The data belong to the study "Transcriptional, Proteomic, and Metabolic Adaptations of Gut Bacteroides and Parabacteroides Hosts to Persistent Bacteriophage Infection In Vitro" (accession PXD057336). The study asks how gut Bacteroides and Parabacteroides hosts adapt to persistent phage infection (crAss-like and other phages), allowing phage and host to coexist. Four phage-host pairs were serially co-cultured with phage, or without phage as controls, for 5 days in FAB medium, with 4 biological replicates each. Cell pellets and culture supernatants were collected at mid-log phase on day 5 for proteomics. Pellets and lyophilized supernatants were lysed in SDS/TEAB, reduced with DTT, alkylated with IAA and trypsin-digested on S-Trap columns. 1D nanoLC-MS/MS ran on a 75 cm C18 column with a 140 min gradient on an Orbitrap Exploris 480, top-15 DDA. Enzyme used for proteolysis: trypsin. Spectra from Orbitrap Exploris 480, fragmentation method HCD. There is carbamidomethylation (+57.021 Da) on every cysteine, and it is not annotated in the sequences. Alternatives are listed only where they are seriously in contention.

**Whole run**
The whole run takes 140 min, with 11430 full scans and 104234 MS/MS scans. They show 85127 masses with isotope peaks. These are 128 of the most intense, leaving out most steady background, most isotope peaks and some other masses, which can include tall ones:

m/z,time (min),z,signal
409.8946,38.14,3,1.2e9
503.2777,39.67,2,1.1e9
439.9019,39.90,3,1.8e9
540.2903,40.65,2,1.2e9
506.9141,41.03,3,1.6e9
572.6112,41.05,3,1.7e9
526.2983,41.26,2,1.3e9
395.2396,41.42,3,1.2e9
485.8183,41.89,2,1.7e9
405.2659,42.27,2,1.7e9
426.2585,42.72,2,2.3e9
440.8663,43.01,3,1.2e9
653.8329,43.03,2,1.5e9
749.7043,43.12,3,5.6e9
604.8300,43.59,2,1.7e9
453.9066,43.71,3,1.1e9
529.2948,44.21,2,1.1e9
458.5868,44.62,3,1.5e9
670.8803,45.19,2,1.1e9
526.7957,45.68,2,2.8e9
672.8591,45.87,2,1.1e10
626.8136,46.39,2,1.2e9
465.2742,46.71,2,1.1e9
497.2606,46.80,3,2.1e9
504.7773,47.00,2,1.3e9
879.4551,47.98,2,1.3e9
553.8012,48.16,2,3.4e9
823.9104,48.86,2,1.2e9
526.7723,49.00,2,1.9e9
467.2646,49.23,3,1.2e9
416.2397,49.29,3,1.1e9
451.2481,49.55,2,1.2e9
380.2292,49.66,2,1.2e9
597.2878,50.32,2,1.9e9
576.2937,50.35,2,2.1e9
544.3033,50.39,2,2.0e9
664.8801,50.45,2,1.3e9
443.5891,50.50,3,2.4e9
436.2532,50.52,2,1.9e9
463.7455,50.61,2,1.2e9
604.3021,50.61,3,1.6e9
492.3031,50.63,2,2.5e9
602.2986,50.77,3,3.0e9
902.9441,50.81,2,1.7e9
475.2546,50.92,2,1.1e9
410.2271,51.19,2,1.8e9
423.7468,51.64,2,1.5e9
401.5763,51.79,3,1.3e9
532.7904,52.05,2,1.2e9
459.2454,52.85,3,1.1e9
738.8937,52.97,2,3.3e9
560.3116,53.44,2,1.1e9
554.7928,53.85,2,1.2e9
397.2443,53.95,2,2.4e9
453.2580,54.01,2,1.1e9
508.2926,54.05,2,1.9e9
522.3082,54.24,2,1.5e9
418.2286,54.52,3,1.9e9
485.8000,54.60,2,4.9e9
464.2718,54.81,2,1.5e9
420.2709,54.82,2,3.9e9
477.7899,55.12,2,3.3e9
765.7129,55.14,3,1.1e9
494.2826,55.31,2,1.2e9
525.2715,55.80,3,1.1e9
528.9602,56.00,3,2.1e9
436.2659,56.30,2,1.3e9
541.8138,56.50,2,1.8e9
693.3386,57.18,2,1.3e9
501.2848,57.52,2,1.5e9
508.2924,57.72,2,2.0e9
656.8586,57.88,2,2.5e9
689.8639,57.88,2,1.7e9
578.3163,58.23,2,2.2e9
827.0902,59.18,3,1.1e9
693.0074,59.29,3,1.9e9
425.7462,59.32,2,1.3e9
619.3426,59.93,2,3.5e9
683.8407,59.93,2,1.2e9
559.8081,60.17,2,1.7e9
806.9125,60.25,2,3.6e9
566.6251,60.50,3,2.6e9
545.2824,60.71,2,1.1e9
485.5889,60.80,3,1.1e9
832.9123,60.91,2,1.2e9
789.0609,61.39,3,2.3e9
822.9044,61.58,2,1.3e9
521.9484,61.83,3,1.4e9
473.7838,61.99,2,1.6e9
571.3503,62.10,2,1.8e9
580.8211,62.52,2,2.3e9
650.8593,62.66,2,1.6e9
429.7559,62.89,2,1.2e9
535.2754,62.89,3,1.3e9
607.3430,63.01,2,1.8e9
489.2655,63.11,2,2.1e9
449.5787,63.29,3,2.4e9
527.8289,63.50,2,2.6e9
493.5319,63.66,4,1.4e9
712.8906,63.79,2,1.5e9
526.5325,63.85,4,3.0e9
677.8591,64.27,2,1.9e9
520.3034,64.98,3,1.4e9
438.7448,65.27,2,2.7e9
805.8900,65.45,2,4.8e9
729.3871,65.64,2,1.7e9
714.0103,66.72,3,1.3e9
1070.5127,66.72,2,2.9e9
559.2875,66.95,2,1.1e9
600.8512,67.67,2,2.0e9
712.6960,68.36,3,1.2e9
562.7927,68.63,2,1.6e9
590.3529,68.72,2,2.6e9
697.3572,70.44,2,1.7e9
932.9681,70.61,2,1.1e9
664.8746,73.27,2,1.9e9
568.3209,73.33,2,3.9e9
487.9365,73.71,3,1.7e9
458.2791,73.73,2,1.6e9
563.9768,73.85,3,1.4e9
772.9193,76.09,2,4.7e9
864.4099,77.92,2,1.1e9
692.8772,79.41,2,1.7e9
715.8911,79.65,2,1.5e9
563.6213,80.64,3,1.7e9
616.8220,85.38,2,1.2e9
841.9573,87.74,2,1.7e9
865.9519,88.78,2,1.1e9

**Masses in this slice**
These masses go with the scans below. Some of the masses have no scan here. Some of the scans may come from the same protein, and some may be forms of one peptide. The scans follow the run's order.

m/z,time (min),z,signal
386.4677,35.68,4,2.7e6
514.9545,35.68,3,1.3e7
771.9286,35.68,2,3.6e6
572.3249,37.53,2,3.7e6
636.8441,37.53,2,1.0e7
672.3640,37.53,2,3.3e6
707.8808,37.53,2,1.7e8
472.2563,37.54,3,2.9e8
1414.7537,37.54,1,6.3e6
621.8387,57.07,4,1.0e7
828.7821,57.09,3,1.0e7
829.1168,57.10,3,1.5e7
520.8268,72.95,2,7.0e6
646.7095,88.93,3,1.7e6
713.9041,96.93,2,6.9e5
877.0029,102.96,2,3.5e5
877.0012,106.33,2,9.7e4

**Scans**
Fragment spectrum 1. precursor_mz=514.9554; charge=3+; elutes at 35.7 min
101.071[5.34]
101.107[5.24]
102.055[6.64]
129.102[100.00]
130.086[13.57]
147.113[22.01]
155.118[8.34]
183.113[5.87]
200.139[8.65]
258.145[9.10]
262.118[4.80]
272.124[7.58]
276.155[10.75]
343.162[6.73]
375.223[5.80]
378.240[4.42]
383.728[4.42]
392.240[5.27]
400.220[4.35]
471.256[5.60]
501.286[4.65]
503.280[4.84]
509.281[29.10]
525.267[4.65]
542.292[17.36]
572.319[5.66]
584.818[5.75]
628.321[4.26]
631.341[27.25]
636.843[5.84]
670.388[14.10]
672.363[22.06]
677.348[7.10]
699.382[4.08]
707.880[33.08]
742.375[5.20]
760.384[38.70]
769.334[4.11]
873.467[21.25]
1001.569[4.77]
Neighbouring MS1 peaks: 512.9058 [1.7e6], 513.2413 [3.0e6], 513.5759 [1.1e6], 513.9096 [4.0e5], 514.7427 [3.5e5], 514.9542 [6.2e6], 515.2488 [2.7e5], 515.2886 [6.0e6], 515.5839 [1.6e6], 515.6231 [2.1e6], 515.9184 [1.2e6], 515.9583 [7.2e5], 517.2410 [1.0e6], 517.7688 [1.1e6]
Suggested sequence: KAAEAAKIEGAQVEK (0.99)
From: OmpA family protein (DW712_00665, A0A414LKV0, Bacteroides intestinalis)
Peak assignments: 101.071 [imm(Q)] | 101.107 [a1] | 102.055 [imm(E)] | 129.102 [y1-H2O] | 130.086 [y1-NH3] | 147.113 [y1] | 183.113 [b2-NH3] | 200.139 [b2] | 258.145 [y2-H2O] | 272.124 [int(AAE)] | 276.155 [y2] | 343.162 [int(AAEA)] | 375.223 [y3] | 383.728 [b8-NH3^2+] | 392.240 [b8^2+] | 400.220 [b4] | 471.256 [b5] | 501.286 [y9^2+] | 503.280 [y4] | 509.281 [precursor-NH3^3+] | 525.267 [b6-NH3] | 542.292 [b6] | 572.319 [y11^2+] | 584.818 [b12^2+] | 631.341 [y6] | 636.843 [y12^2+] | 670.388 [b7] | 672.363 [y13^2+] | 707.880 [y14^2+] | 742.375 [y7-H2O] | 760.384 [y7] | 873.467 [y8] | 1001.569 [y9]

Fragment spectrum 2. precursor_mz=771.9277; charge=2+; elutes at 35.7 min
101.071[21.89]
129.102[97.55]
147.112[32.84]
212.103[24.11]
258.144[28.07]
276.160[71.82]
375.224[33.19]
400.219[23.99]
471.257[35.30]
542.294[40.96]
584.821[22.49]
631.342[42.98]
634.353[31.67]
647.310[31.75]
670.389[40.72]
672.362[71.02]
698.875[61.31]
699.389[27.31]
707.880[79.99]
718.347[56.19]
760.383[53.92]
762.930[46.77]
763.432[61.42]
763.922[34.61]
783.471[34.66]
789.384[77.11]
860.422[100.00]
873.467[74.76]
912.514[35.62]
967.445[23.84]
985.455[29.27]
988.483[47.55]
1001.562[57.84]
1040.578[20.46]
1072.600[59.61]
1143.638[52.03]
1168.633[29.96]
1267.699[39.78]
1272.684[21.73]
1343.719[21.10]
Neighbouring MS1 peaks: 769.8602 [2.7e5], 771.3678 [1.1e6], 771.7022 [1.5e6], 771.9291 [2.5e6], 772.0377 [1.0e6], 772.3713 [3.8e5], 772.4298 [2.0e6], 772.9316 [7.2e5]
Same neutral mass as scan 1, at another charge and at about the same time. The peaks in common include that scan's y1, y3, y6, y7, y8, y9, y13^2+ and y14^2+.
Suggested sequence: KAAEAAKIEGAQVEK (0.99)
From: OmpA family protein (DW712_00665, A0A414LKV0, Bacteroides intestinalis)
Peak assignments: 101.071 [imm(Q)] | 129.102 [y1-H2O] | 147.112 [y1] | 258.144 [y2-H2O] | 375.224 [y3] | 400.219 [b4] | 471.257 [b5] | 542.294 [b6] | 584.821 [b12^2+] | 631.342 [y6] | 634.353 [b13^2+] | 670.389 [b7] | 672.362 [y13^2+] | 698.875 [b14^2+] | 707.880 [y14^2+] | 760.383 [y7] | 762.930 [precursor-H2O^2+] | 763.432 [precursor-H2O^2+ iso1] | 783.471 [b8] | 873.467 [y8] | 912.514 [b9] | 1001.562 [y9] | 1040.578 [b11] | 1072.600 [y10] | 1143.638 [y11] | 1168.633 [b12] | 1267.699 [b13] | 1272.684 [y12] | 1343.719 [y13]
Another precursor seems to contribute: EQKQELNDPNQQAAAQQDTR [z=3] - 647.310 [y5] | 718.347 [y6] | 789.384 [y7] | 860.422 [y8] | 985.455 [b8] | 988.483 [y9]

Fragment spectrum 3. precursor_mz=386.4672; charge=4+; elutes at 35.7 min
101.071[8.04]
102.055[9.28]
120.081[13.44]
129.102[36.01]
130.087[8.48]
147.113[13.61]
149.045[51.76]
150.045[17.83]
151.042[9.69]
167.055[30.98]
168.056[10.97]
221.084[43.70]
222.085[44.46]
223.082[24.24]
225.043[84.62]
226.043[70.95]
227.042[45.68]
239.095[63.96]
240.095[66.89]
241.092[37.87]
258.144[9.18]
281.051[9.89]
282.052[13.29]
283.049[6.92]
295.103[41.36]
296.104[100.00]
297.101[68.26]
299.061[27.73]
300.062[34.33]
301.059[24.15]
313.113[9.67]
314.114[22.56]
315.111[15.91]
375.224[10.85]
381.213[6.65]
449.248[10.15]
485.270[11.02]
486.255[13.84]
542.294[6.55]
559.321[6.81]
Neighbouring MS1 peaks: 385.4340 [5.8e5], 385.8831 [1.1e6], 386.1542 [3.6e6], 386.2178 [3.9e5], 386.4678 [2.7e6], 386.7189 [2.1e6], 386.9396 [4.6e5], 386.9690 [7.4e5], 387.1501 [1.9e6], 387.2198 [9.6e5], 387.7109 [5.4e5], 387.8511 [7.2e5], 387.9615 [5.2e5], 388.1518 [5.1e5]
Same neutral mass as scan 2, at another charge and at about the same time. Shared peaks include scan 2's b6, y1 and y3.
Suggested sequence: KAAEAAKIEGAQVEK (0.90)
From: OmpA family protein (DW712_00665, A0A414LKV0, Bacteroides intestinalis)
Peak assignments: 101.071 [imm(Q)] | 102.055 [imm(E)] | 129.102 [y1-H2O] | 130.087 [y1-NH3] | 147.113 [y1] | 258.144 [y2-H2O] | 375.224 [y3] | 485.270 [b10^2+] | 486.255 [y4-NH3] | 542.294 [b6]

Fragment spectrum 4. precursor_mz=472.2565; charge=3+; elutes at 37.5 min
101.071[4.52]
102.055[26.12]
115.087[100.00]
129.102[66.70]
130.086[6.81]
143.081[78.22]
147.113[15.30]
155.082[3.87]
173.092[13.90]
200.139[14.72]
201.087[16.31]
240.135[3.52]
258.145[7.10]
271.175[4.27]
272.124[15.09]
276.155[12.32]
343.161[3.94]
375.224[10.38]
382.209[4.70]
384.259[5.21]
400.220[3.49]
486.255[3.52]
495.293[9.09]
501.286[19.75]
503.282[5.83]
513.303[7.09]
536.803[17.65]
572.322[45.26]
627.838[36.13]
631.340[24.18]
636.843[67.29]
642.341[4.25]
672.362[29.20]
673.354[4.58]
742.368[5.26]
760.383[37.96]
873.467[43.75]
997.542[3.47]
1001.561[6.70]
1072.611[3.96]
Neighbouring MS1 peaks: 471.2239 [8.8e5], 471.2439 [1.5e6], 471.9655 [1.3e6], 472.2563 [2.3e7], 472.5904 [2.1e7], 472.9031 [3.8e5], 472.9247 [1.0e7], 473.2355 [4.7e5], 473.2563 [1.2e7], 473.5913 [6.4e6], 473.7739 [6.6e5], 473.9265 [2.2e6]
Relative to scan 2, the neutral mass is about 128.09 Da lighter. Shared peaks include that scan's y1, y3, y6, y7, y8, y9 and y13^2+. Moved by the same mass: scan 2's b4 to 272.124 (b3 here), b5 to 343.161 (b4 here).
Suggested sequence: AAEAAKIEGAQVEK (0.99)
From: OmpA family protein (DW712_00665, A0A414LKV0, Bacteroides intestinalis)
Peak assignments: 101.071 [imm(Q)] | 102.055 [imm(E)] | 115.087 [a2] | 129.102 [y1-H2O] | 130.086 [y1-NH3] | 143.081 [b2] | 147.113 [y1] | 173.092 [int(AE-CO)] | 200.139 [int(AK)] | 201.087 [int(AE)] | 258.145 [y2-H2O] | 271.175 [int(AAK)] | 272.124 [b3] | 276.155 [y2] | 343.161 [b4] | 375.224 [y3] | 384.259 [int(AAKI)] | 400.220 [int(EAAK)] | 486.255 [y4-NH3] | 501.286 [y9^2+] | 503.282 [y4] | 536.803 [y10^2+] | 572.322 [y11^2+] | 627.838 [y12-H2O^2+] | 631.340 [y6] | 636.843 [y12^2+] | 672.362 [y13^2+] | 742.368 [y7-H2O] | 760.383 [y7] | 873.467 [y8] | 1001.561 [y9]

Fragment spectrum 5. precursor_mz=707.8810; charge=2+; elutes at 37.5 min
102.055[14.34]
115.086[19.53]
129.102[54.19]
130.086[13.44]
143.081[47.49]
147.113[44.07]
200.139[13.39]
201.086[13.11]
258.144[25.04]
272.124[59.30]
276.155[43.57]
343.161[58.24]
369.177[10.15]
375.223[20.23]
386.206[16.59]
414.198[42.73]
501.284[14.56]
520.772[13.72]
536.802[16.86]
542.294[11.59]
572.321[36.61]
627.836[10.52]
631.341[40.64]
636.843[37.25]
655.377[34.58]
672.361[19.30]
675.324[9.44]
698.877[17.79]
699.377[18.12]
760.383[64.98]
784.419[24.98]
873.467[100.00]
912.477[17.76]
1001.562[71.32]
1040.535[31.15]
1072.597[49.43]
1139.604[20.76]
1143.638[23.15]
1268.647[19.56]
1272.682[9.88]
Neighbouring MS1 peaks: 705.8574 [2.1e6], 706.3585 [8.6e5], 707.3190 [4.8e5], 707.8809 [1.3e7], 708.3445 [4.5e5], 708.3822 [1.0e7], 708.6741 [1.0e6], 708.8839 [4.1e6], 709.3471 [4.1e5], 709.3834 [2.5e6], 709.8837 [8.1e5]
Same neutral mass as scan 4, at another charge and at about the same time. Shared peaks include scan 4's y7, y8, y9, y9^2+, y10^2+, y11^2+, y12^2+ and y13^2+.
Suggested sequence: AAEAAKIEGAQVEK (0.99)
From: OmpA family protein (DW712_00665, A0A414LKV0, Bacteroides intestinalis)
Peak assignments: 102.055 [imm(E)] | 115.086 [a2] | 129.102 [y1-H2O] | 130.086 [y1-NH3] | 143.081 [b2] | 147.113 [y1] | 200.139 [int(AK)] | 201.086 [int(AE)] | 258.144 [y2-H2O] | 272.124 [b3] | 276.155 [y2] | 343.161 [b4] | 375.223 [y3] | 386.206 [a5] | 414.198 [b5] | 501.284 [y9^2+] | 520.772 [b11^2+] | 536.802 [y10^2+] | 542.294 [b6] | 572.321 [y11^2+] | 627.836 [y12-H2O^2+] | 631.341 [y6] | 636.843 [y12^2+] | 655.377 [b7] | 672.361 [y13^2+] | 698.877 [precursor-H2O^2+] | 699.377 [precursor-H2O^2+ iso1] | 760.383 [y7] | 784.419 [b8] | 873.467 [y8] | 912.477 [b10] | 1001.562 [y9] | 1040.535 [b11] | 1072.597 [y10] | 1139.604 [b12] | 1143.638 [y11] | 1268.647 [b13] | 1272.682 [y12]

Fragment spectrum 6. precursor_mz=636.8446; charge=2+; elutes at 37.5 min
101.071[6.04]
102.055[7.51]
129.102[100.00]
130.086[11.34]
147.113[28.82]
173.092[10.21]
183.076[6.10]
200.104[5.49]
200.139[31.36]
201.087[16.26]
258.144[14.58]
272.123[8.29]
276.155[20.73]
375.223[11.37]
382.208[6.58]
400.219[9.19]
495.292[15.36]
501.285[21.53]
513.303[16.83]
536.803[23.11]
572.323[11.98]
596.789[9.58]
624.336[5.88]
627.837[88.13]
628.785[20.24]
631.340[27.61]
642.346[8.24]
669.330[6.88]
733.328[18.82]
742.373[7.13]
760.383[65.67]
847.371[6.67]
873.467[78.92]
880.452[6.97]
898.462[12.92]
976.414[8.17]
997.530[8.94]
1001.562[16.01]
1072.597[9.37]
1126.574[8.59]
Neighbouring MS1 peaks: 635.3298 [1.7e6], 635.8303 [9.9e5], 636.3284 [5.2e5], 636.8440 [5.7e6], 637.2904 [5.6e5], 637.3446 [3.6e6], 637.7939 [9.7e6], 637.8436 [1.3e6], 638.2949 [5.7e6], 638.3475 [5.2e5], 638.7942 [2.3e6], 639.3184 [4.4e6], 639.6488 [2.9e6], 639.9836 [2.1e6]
Relative to scan 5, the neutral mass is about 142.07 Da lighter. The two peak together, so the shorter may have broken off the longer in the ion source. Shared peaks include scan 5's y6, y7, y8, y9, y9^2+, y10, y10^2+ and y11^2+. Moved by the same mass: scan 5's b4 to 201.087 (b2 here), b5 to 272.123 (b3 here), b6 to 400.219 (b4 here), b7 to 513.303 (b5 here), b8 to 642.346 (b6 here).
Suggested sequence: EAAKIEGAQVEK (0.99)
From: OmpA family protein (DW712_00665, A0A414LKV0, Bacteroides intestinalis)
Peak assignments: 101.071 [imm(Q)] | 102.055 [a1] | 129.102 [y1-H2O] | 130.086 [y1-NH3] | 147.113 [y1] | 173.092 [a2] | 183.076 [b2-H2O] | 200.104 [int(AQ)] | 200.139 [int(AK)] | 201.087 [b2] | 258.144 [y2-H2O] | 272.123 [b3] | 276.155 [y2] | 375.223 [y3] | 382.208 [b4-H2O] | 400.219 [b4] | 495.292 [b5-H2O] | 501.285 [y9^2+] | 513.303 [b5] | 536.803 [y10^2+] | 572.323 [y11^2+] | 624.336 [b6-H2O] | 627.837 [precursor-H2O^2+] | 631.340 [y6] | 642.346 [b6] | 742.373 [y7-H2O] | 760.383 [y7] | 873.467 [y8] | 880.452 [b9-H2O] | 898.462 [b9] | 997.530 [b10] | 1001.562 [y9] | 1072.597 [y10] | 1126.574 [b11]

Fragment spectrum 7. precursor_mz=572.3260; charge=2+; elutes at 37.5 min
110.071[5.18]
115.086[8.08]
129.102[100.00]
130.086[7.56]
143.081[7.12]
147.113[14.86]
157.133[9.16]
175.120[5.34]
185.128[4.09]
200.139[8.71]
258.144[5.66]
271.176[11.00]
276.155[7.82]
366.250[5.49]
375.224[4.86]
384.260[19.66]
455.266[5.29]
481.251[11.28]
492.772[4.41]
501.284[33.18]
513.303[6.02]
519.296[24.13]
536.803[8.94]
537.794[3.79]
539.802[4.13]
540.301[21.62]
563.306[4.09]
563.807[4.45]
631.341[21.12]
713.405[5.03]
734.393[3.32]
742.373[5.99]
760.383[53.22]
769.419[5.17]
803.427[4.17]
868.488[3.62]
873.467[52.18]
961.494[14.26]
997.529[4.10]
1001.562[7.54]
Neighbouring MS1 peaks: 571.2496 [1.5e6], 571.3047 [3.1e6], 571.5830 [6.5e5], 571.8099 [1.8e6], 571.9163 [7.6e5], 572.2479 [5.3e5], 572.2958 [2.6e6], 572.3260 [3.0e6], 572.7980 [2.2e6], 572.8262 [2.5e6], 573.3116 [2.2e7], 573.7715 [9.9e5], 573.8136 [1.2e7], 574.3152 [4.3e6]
Relative to scan 6, this peptide measures about 129.04 Da lighter. The two peak together, so the shorter may have broken off the longer in the ion source. Recurring here: that scan's y2, y3, y6, y7, y8, y9, y9^2+ and y10^2+. Shifted by that mass: that scan's b3 to 143.081 (b2 here), b4 to 271.176 (b3 here), b5 to 384.260 (b4 here), b6 to 513.303 (b5 here), b9 to 769.419 (b8 here).
Suggested sequence: AAKIEGAQVEK (0.99)
From: OmpA family protein (DW712_00665, A0A414LKV0, Bacteroides intestinalis)
Peak assignments: 115.086 [a2] | 129.102 [y1-H2O] | 130.086 [y1-NH3] | 143.081 [b2] | 147.113 [y1] | 200.139 [int(AK)] | 258.144 [y2-H2O] | 271.176 [b3] | 276.155 [y2] | 366.250 [b4-H2O] | 375.224 [y3] | 384.260 [b4] | 492.772 [y9-NH3^2+] | 501.284 [y9^2+] | 513.303 [b5] | 536.803 [y10^2+] | 563.807 [precursor-NH3^2+] | 631.341 [y6] | 742.373 [y7-H2O] | 760.383 [y7] | 769.419 [b8] | 868.488 [b9] | 873.467 [y8] | 997.529 [b10] | 1001.562 [y9]

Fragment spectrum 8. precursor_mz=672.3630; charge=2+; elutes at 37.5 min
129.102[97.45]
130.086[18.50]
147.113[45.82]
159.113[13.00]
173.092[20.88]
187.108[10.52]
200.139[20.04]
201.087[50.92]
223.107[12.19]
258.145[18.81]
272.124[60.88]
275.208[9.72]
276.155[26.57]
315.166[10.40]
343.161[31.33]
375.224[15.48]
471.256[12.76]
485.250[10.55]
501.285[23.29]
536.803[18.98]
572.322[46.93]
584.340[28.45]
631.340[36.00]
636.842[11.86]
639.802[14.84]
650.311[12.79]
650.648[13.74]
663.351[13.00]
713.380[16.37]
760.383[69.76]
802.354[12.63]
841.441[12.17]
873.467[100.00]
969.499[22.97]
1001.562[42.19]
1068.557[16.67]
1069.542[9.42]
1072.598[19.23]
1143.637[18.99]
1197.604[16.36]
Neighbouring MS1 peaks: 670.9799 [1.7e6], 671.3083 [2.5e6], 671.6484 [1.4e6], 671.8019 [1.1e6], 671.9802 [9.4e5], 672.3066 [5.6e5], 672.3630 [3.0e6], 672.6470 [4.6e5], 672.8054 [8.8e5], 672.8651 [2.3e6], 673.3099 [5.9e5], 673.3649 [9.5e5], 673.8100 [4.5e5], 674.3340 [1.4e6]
Relative to scan 5, the neutral mass is about 71.04 Da lighter. The two peak together, so the shorter may have broken off the longer in the ion source. Recurring here: scan 5's y8, y9, y9^2+, y10, y10^2+, y11, y11^2+ and y12^2+. Moved by the same mass: scan 5's b3 to 201.087 (b2 here), b4 to 272.124 (b3 here), b5 to 343.161 (b4 here), b6 to 471.256 (b5 here), b7 to 584.340 (b6 here).
Suggested sequence: AEAAKIEGAQVEK (0.99)
From: OmpA family protein (DW712_00665, A0A414LKV0, Bacteroides intestinalis)
Peak assignments: 129.102 [y1-H2O] | 130.086 [y1-NH3] | 147.113 [y1] | 173.092 [a2] | 200.139 [int(AK)] | 201.087 [b2] | 258.145 [y2-H2O] | 272.124 [b3] | 276.155 [y2] | 315.166 [a4] | 343.161 [b4] | 375.224 [y3] | 471.256 [b5] | 485.250 [b10^2+] | 501.285 [y9^2+] | 536.803 [y10^2+] | 572.322 [y11^2+] | 584.340 [b6] | 631.340 [y6] | 636.842 [y12^2+] | 663.351 [precursor-H2O^2+] | 713.380 [b7] | 760.383 [y7] | 841.441 [b9] | 873.467 [y8] | 969.499 [b10] | 1001.562 [y9] | 1072.598 [y10] | 1143.637 [y11] | 1197.604 [b12]

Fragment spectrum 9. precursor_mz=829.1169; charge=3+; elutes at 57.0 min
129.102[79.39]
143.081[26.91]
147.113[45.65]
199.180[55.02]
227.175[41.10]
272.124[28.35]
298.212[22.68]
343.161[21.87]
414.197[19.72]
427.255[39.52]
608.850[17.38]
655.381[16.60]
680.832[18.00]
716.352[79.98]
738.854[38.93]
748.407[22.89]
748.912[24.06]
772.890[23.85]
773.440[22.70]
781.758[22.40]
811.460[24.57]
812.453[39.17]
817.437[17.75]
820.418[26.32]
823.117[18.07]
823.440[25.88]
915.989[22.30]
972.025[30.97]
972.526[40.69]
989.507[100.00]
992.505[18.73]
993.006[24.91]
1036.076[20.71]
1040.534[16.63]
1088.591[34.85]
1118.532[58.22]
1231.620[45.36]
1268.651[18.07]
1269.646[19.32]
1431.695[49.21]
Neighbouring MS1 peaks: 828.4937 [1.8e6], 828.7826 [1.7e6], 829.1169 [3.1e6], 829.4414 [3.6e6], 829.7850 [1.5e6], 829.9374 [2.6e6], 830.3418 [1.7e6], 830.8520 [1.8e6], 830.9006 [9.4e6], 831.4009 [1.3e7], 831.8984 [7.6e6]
Suggested sequence: AAEAAKIEGAQVEKVTDTNGLAAVK with an M+1 precursor (0.99)
From: OmpA family protein (DW712_00665, A0A414LKV0, Bacteroides intestinalis)
Peak assignments: 129.102 [y1-H2O] | 143.081 [b2] | 147.113 [y1] | 272.124 [b3] | 343.161 [b4] | 414.197 [b5] | 608.850 [y12^2+] | 655.381 [b7] | 748.407 [b15^2+] | 748.912 [b15^2+ iso1] | 773.440 [y8] | 823.117 [precursor-NH3^3+] | 823.440 [b9-H2O] | 972.025 [y19^2+] | 972.526 [y19^2+ iso1] | 992.505 [b20^2+] | 993.006 [b20^2+ iso1] | 1036.076 [y20^2+] | 1040.534 [b11] | 1088.591 [y11] | 1268.651 [b13] | 1269.646 [b13 iso1]

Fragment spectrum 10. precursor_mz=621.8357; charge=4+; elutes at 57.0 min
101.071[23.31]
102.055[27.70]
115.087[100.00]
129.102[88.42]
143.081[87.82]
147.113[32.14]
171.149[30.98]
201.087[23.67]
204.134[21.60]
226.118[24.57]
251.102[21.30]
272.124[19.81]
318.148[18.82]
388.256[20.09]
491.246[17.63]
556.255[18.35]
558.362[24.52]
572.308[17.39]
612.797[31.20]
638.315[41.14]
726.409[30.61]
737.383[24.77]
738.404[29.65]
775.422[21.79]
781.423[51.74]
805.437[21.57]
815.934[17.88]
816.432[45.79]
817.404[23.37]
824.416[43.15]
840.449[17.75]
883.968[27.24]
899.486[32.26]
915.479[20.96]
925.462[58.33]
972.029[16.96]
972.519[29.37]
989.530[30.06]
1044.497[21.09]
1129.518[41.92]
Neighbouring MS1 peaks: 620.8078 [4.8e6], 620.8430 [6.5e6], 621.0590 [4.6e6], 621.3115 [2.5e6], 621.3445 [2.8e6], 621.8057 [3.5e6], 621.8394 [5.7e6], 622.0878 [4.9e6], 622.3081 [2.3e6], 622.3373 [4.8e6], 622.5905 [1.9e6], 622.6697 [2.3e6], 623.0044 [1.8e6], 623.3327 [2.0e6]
Relative to scan 4, the neutral mass is about 1069.57 Da heavier. The peaks in common include scan 4's b2, b3 and y1.
Suggested sequence: AAEAAKIEGAQVEKVTDTNGLAAVK (0.90)
From: OmpA family protein (DW712_00665, A0A414LKV0, Bacteroides intestinalis)
Peak assignments: 101.071 [imm(Q)] | 102.055 [imm(E)] | 115.087 [a2] | 129.102 [y1-H2O] | 143.081 [b2] | 147.113 [y1] | 272.124 [b3] | 388.256 [y4] | 558.362 [y6] | 738.404 [y22^3+] | 781.423 [y23^3+] | 824.416 [b9-NH3] | 915.479 [y18^2+] | 972.029 [y19^2+] | 989.530 [y10]
Another precursor seems to contribute: IGM[+15.9949]TSVFSAEGK [z=2] - 204.134 [y2] | 318.148 [b3] | 491.246 [y5] | 638.315 [y6] | 737.383 [y7] | 925.462 [y9] | 1129.518 [y11]

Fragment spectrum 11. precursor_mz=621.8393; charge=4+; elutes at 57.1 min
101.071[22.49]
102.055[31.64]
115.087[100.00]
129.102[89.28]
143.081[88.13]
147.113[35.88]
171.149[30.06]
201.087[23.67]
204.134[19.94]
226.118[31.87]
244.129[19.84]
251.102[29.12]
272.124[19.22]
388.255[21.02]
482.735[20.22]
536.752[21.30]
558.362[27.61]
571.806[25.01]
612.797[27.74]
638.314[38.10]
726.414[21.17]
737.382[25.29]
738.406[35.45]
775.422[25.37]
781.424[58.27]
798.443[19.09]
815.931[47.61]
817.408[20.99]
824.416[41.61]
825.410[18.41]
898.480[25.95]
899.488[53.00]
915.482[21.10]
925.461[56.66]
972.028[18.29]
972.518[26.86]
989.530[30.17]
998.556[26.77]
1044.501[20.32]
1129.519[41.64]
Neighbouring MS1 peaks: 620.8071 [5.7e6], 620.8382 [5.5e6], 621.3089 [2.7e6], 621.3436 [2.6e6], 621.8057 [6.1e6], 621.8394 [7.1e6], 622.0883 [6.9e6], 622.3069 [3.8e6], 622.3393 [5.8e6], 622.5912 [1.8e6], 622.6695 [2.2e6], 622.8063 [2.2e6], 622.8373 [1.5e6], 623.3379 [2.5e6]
The same precursor as scan 10 and at about the same time. Recurring here: that scan's y1, y4, y6, y10, y18^2+, y19^2+, y22^3+ and y23^3+.
Suggested sequence: AAEAAKIEGAQVEKVTDTNGLAAVK (0.90)
From: OmpA family protein (DW712_00665, A0A414LKV0, Bacteroides intestinalis)
Peak assignments: 101.071 [imm(Q)] | 102.055 [imm(E)] | 115.087 [a2] | 129.102 [y1-H2O] | 143.081 [b2] | 147.113 [y1] | 201.087 [int(AE)] | 244.129 [a3] | 272.124 [b3] | 388.255 [y4] | 558.362 [y6] | 738.406 [y22^3+] | 781.424 [y23^3+] | 824.416 [b9-NH3] | 915.482 [y18^2+] | 972.028 [y19^2+] | 989.530 [y10]
Another precursor seems to contribute: IGM[+15.9949]TSVFSAEGK [z=2] - 204.134 [y2] | 638.314 [y6] | 737.382 [y7] | 925.461 [y9] | 1129.519 [y11]

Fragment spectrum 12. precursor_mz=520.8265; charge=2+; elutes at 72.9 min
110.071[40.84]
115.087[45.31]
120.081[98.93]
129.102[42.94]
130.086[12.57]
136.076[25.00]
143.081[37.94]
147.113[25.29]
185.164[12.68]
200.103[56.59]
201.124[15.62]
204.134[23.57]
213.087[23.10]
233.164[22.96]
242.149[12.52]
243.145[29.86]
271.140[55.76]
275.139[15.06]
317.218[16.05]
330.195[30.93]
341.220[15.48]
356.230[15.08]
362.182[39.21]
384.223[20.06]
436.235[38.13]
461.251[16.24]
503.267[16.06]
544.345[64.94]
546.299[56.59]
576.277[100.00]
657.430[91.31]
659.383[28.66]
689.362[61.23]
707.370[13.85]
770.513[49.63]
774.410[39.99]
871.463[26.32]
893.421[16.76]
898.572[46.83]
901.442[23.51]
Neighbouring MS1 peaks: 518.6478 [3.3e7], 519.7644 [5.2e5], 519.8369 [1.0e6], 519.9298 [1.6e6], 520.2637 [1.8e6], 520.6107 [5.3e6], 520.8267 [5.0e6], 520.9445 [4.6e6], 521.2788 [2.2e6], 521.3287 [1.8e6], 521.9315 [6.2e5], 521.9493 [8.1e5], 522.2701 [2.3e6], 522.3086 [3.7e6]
Suggested sequence: AAGAIIGGLIGK (0.99)
From: OmpA family protein (DW712_00665, A0A414LKV0, Bacteroides intestinalis)
Peak assignments: 115.087 [a2] | 129.102 [y1-H2O] | 130.086 [y1-NH3] | 143.081 [b2] | 147.113 [y1] | 200.103 [b3] | 204.134 [y2] | 242.149 [int(GAI)] | 243.145 [a4] | 271.140 [b4] | 317.218 [y3] | 341.220 [int(IIGG)] | 356.230 [a5] | 384.223 [b5] | 544.345 [y6] | 657.430 [y7] | 770.513 [y8] | 898.572 [y10]

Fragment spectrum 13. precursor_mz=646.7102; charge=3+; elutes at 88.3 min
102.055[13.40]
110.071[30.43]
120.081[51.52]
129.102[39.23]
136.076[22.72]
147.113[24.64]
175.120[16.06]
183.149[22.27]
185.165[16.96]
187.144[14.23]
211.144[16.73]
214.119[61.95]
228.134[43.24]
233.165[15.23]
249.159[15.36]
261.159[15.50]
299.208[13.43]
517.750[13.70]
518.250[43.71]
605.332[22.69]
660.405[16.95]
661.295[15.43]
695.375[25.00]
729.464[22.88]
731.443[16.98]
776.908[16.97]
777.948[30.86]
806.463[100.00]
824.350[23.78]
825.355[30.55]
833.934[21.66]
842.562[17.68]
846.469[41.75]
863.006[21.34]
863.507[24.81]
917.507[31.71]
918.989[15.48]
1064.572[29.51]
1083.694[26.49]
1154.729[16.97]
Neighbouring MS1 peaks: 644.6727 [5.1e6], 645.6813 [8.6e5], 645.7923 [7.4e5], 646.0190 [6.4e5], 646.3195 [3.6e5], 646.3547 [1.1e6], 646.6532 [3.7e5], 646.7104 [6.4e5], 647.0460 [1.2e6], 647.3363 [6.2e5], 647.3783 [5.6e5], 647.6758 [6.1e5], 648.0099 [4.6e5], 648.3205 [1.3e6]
Suggested sequence: GGVIGGGSGAAAGAIIGGLIGKGK (0.90)
From: OmpA family protein (DW712_00665, A0A414LKV0, Bacteroides intestinalis)
Peak assignments: 129.102 [y1-H2O] | 147.113 [y1] | 214.119 [b3] | 299.208 [int(IGK)] | 729.464 [y8] | 777.948 [y19^2+] | 806.463 [y20^2+] | 863.006 [y21^2+] | 863.507 [y21^2+ iso1] | 1083.694 [y12] | 1154.729 [y13]
Another precursor seems to contribute: LNFADASTALLR [z=2] - 175.120 [y1] | 228.134 [b2] | 660.405 [y6] | 731.443 [y7] | 846.469 [y8] | 917.507 [y9] | 1064.572 [y10]

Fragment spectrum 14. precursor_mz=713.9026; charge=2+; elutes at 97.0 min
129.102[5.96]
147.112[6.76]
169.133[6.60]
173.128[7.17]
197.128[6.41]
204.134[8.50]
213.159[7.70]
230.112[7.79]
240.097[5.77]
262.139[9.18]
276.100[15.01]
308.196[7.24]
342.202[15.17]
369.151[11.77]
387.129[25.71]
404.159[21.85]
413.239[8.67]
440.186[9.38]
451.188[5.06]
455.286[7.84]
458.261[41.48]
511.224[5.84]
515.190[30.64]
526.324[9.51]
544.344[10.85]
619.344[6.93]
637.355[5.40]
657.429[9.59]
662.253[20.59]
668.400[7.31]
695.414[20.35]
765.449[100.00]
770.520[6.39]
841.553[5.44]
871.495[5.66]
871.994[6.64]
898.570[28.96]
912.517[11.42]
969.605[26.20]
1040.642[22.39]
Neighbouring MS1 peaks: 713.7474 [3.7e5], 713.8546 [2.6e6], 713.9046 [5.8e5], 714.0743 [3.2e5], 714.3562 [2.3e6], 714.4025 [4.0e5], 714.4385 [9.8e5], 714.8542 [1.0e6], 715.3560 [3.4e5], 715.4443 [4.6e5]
Compared with scan 12, this peptide measures about 386.15 Da heavier. The peaks in common include that scan's y1, y2, y6, y7, y8 and y10.
Suggested sequence: GGGSGAAAGAIIGGLIGK (0.99)
From: OmpA family protein (DW712_00665, A0A414LKV0, Bacteroides intestinalis)
Peak assignments: 129.102 [y1-H2O] | 147.112 [y1] | 204.134 [y2] | 369.151 [b6-H2O] | 440.186 [b7-H2O] | 511.224 [b8-H2O] | 544.344 [y6] | 657.429 [y7] | 770.520 [y8] | 841.553 [y9] | 898.570 [y10] | 969.605 [y11] | 1040.642 [y12]

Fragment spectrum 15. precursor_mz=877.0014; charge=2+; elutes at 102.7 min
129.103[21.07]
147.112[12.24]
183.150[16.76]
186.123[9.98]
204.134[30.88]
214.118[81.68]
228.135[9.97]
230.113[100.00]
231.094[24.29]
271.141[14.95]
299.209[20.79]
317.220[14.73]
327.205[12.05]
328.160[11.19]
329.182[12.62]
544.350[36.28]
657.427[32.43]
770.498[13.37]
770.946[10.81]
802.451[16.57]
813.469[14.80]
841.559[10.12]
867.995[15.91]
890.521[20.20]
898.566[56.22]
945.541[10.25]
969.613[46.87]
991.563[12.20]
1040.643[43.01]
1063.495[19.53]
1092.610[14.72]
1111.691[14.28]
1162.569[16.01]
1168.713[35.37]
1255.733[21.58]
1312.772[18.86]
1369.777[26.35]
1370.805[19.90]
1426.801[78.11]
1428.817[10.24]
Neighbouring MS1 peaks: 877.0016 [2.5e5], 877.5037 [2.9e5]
Relative to scan 13, this peptide measures about 185.12 Da lighter. The peaks in common include that scan's b3 and y1. Moved by the same mass: scan 13's y8 to 544.350 (y6 here), y12 to 898.566 (y10 here), y13 to 969.613 (y11 here).
Suggested sequence: GGVIGGGSGAAAGAIIGGLIGK (0.99)
From: OmpA family protein (DW712_00665, A0A414LKV0, Bacteroides intestinalis)
Peak assignments: 129.103 [y1-H2O] | 147.112 [y1] | 186.123 [a3] | 204.134 [y2] | 214.118 [b3] | 228.135 [int(IGG)] | 271.141 [int(GAAA)] | 299.209 [y3-H2O] | 317.220 [y3] | 327.205 [b4] | 544.350 [y6] | 657.427 [y7] | 841.559 [y9] | 867.995 [precursor-H2O^2+] | 898.566 [y10] | 969.613 [y11] | 1040.643 [y12] | 1111.691 [y13] | 1168.713 [y14] | 1255.733 [y15] | 1312.772 [y16] | 1369.777 [y17] | 1426.801 [y18]

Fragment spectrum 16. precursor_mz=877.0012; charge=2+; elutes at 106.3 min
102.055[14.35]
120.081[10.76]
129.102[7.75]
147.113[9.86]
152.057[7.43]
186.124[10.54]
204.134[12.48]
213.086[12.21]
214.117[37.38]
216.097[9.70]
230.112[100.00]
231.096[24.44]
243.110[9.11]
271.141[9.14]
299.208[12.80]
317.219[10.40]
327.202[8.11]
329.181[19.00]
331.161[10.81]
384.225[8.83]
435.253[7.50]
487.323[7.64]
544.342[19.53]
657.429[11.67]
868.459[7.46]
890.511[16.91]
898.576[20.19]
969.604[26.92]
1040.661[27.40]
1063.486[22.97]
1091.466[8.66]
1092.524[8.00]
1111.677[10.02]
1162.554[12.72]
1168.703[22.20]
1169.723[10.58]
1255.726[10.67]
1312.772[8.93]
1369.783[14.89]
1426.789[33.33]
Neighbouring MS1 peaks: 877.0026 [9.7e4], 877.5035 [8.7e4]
The same precursor as scan 15, but 4 min later. Shared peaks include scan 15's y11, y12, y13, y14, y15, y16, y17 and y18.
Suggested sequence: GGVIGGGSGAAAGAIIGGLIGK (0.99)
From: OmpA family protein (DW712_00665, A0A414LKV0, Bacteroides intestinalis)
Peak assignments: 129.102 [y1-H2O] | 147.113 [y1] | 186.124 [a3] | 204.134 [y2] | 214.117 [b3] | 216.097 [int(SGA)] | 271.141 [int(GAAA)] | 299.208 [y3-H2O] | 317.219 [y3] | 327.202 [b4] | 384.225 [b5] | 487.323 [y5] | 544.342 [y6] | 657.429 [y7] | 898.576 [y10] | 969.604 [y11] | 1040.661 [y12] | 1111.677 [y13] | 1168.703 [y14] | 1255.726 [y15] | 1312.772 [y16] | 1369.783 [y17] | 1426.789 [y18]

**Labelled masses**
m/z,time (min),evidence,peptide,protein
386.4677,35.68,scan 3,KAAEAAKIEGAQVEK,OmpA family protein (A0A414LKV0)
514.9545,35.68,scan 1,KAAEAAKIEGAQVEK,OmpA family protein (A0A414LKV0)
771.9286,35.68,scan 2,KAAEAAKIEGAQVEK,OmpA family protein (A0A414LKV0)
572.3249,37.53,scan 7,AAKIEGAQVEK,OmpA family protein (A0A414LKV0)
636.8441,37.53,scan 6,EAAKIEGAQVEK,OmpA family protein (A0A414LKV0)
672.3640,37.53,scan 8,AEAAKIEGAQVEK,OmpA family protein (A0A414LKV0)
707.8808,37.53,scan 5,AAEAAKIEGAQVEK,OmpA family protein (A0A414LKV0)
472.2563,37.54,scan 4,AAEAAKIEGAQVEK,OmpA family protein (A0A414LKV0)
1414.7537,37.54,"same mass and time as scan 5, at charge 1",AAEAAKIEGAQVEK,OmpA family protein (A0A414LKV0)
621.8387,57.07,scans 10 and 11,AAEAAKIEGAQVEKVTDTNGLAAVK,OmpA family protein (A0A414LKV0)
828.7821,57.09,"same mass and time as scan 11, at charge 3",AAEAAKIEGAQVEKVTDTNGLAAVK,OmpA family protein (A0A414LKV0)
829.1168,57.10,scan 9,AAEAAKIEGAQVEKVTDTNGLAAVK with an M+1 precursor,OmpA family protein (A0A414LKV0)
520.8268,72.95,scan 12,AAGAIIGGLIGK,OmpA family protein (A0A414LKV0)
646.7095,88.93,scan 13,GGVIGGGSGAAAGAIIGGLIGKGK,OmpA family protein (A0A414LKV0)
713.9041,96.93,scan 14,GGGSGAAAGAIIGGLIGK,OmpA family protein (A0A414LKV0)
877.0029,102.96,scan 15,GGVIGGGSGAAAGAIIGGLIGK,OmpA family protein (A0A414LKV0)
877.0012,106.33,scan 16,GGVIGGGSGAAAGAIIGGLIGK,OmpA family protein (A0A414LKV0)

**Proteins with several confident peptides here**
- Scans 1, 2, 3, 4, 5, 6, 7, 8, 9, 10, 11, 12, 13, 14, 15 and 16: 10 peptides of OmpA family protein (DW712_00665, A0A414LKV0, Bacteroides intestinalis). These scans cover residues 29-52 and 79-104 of its 224 residues.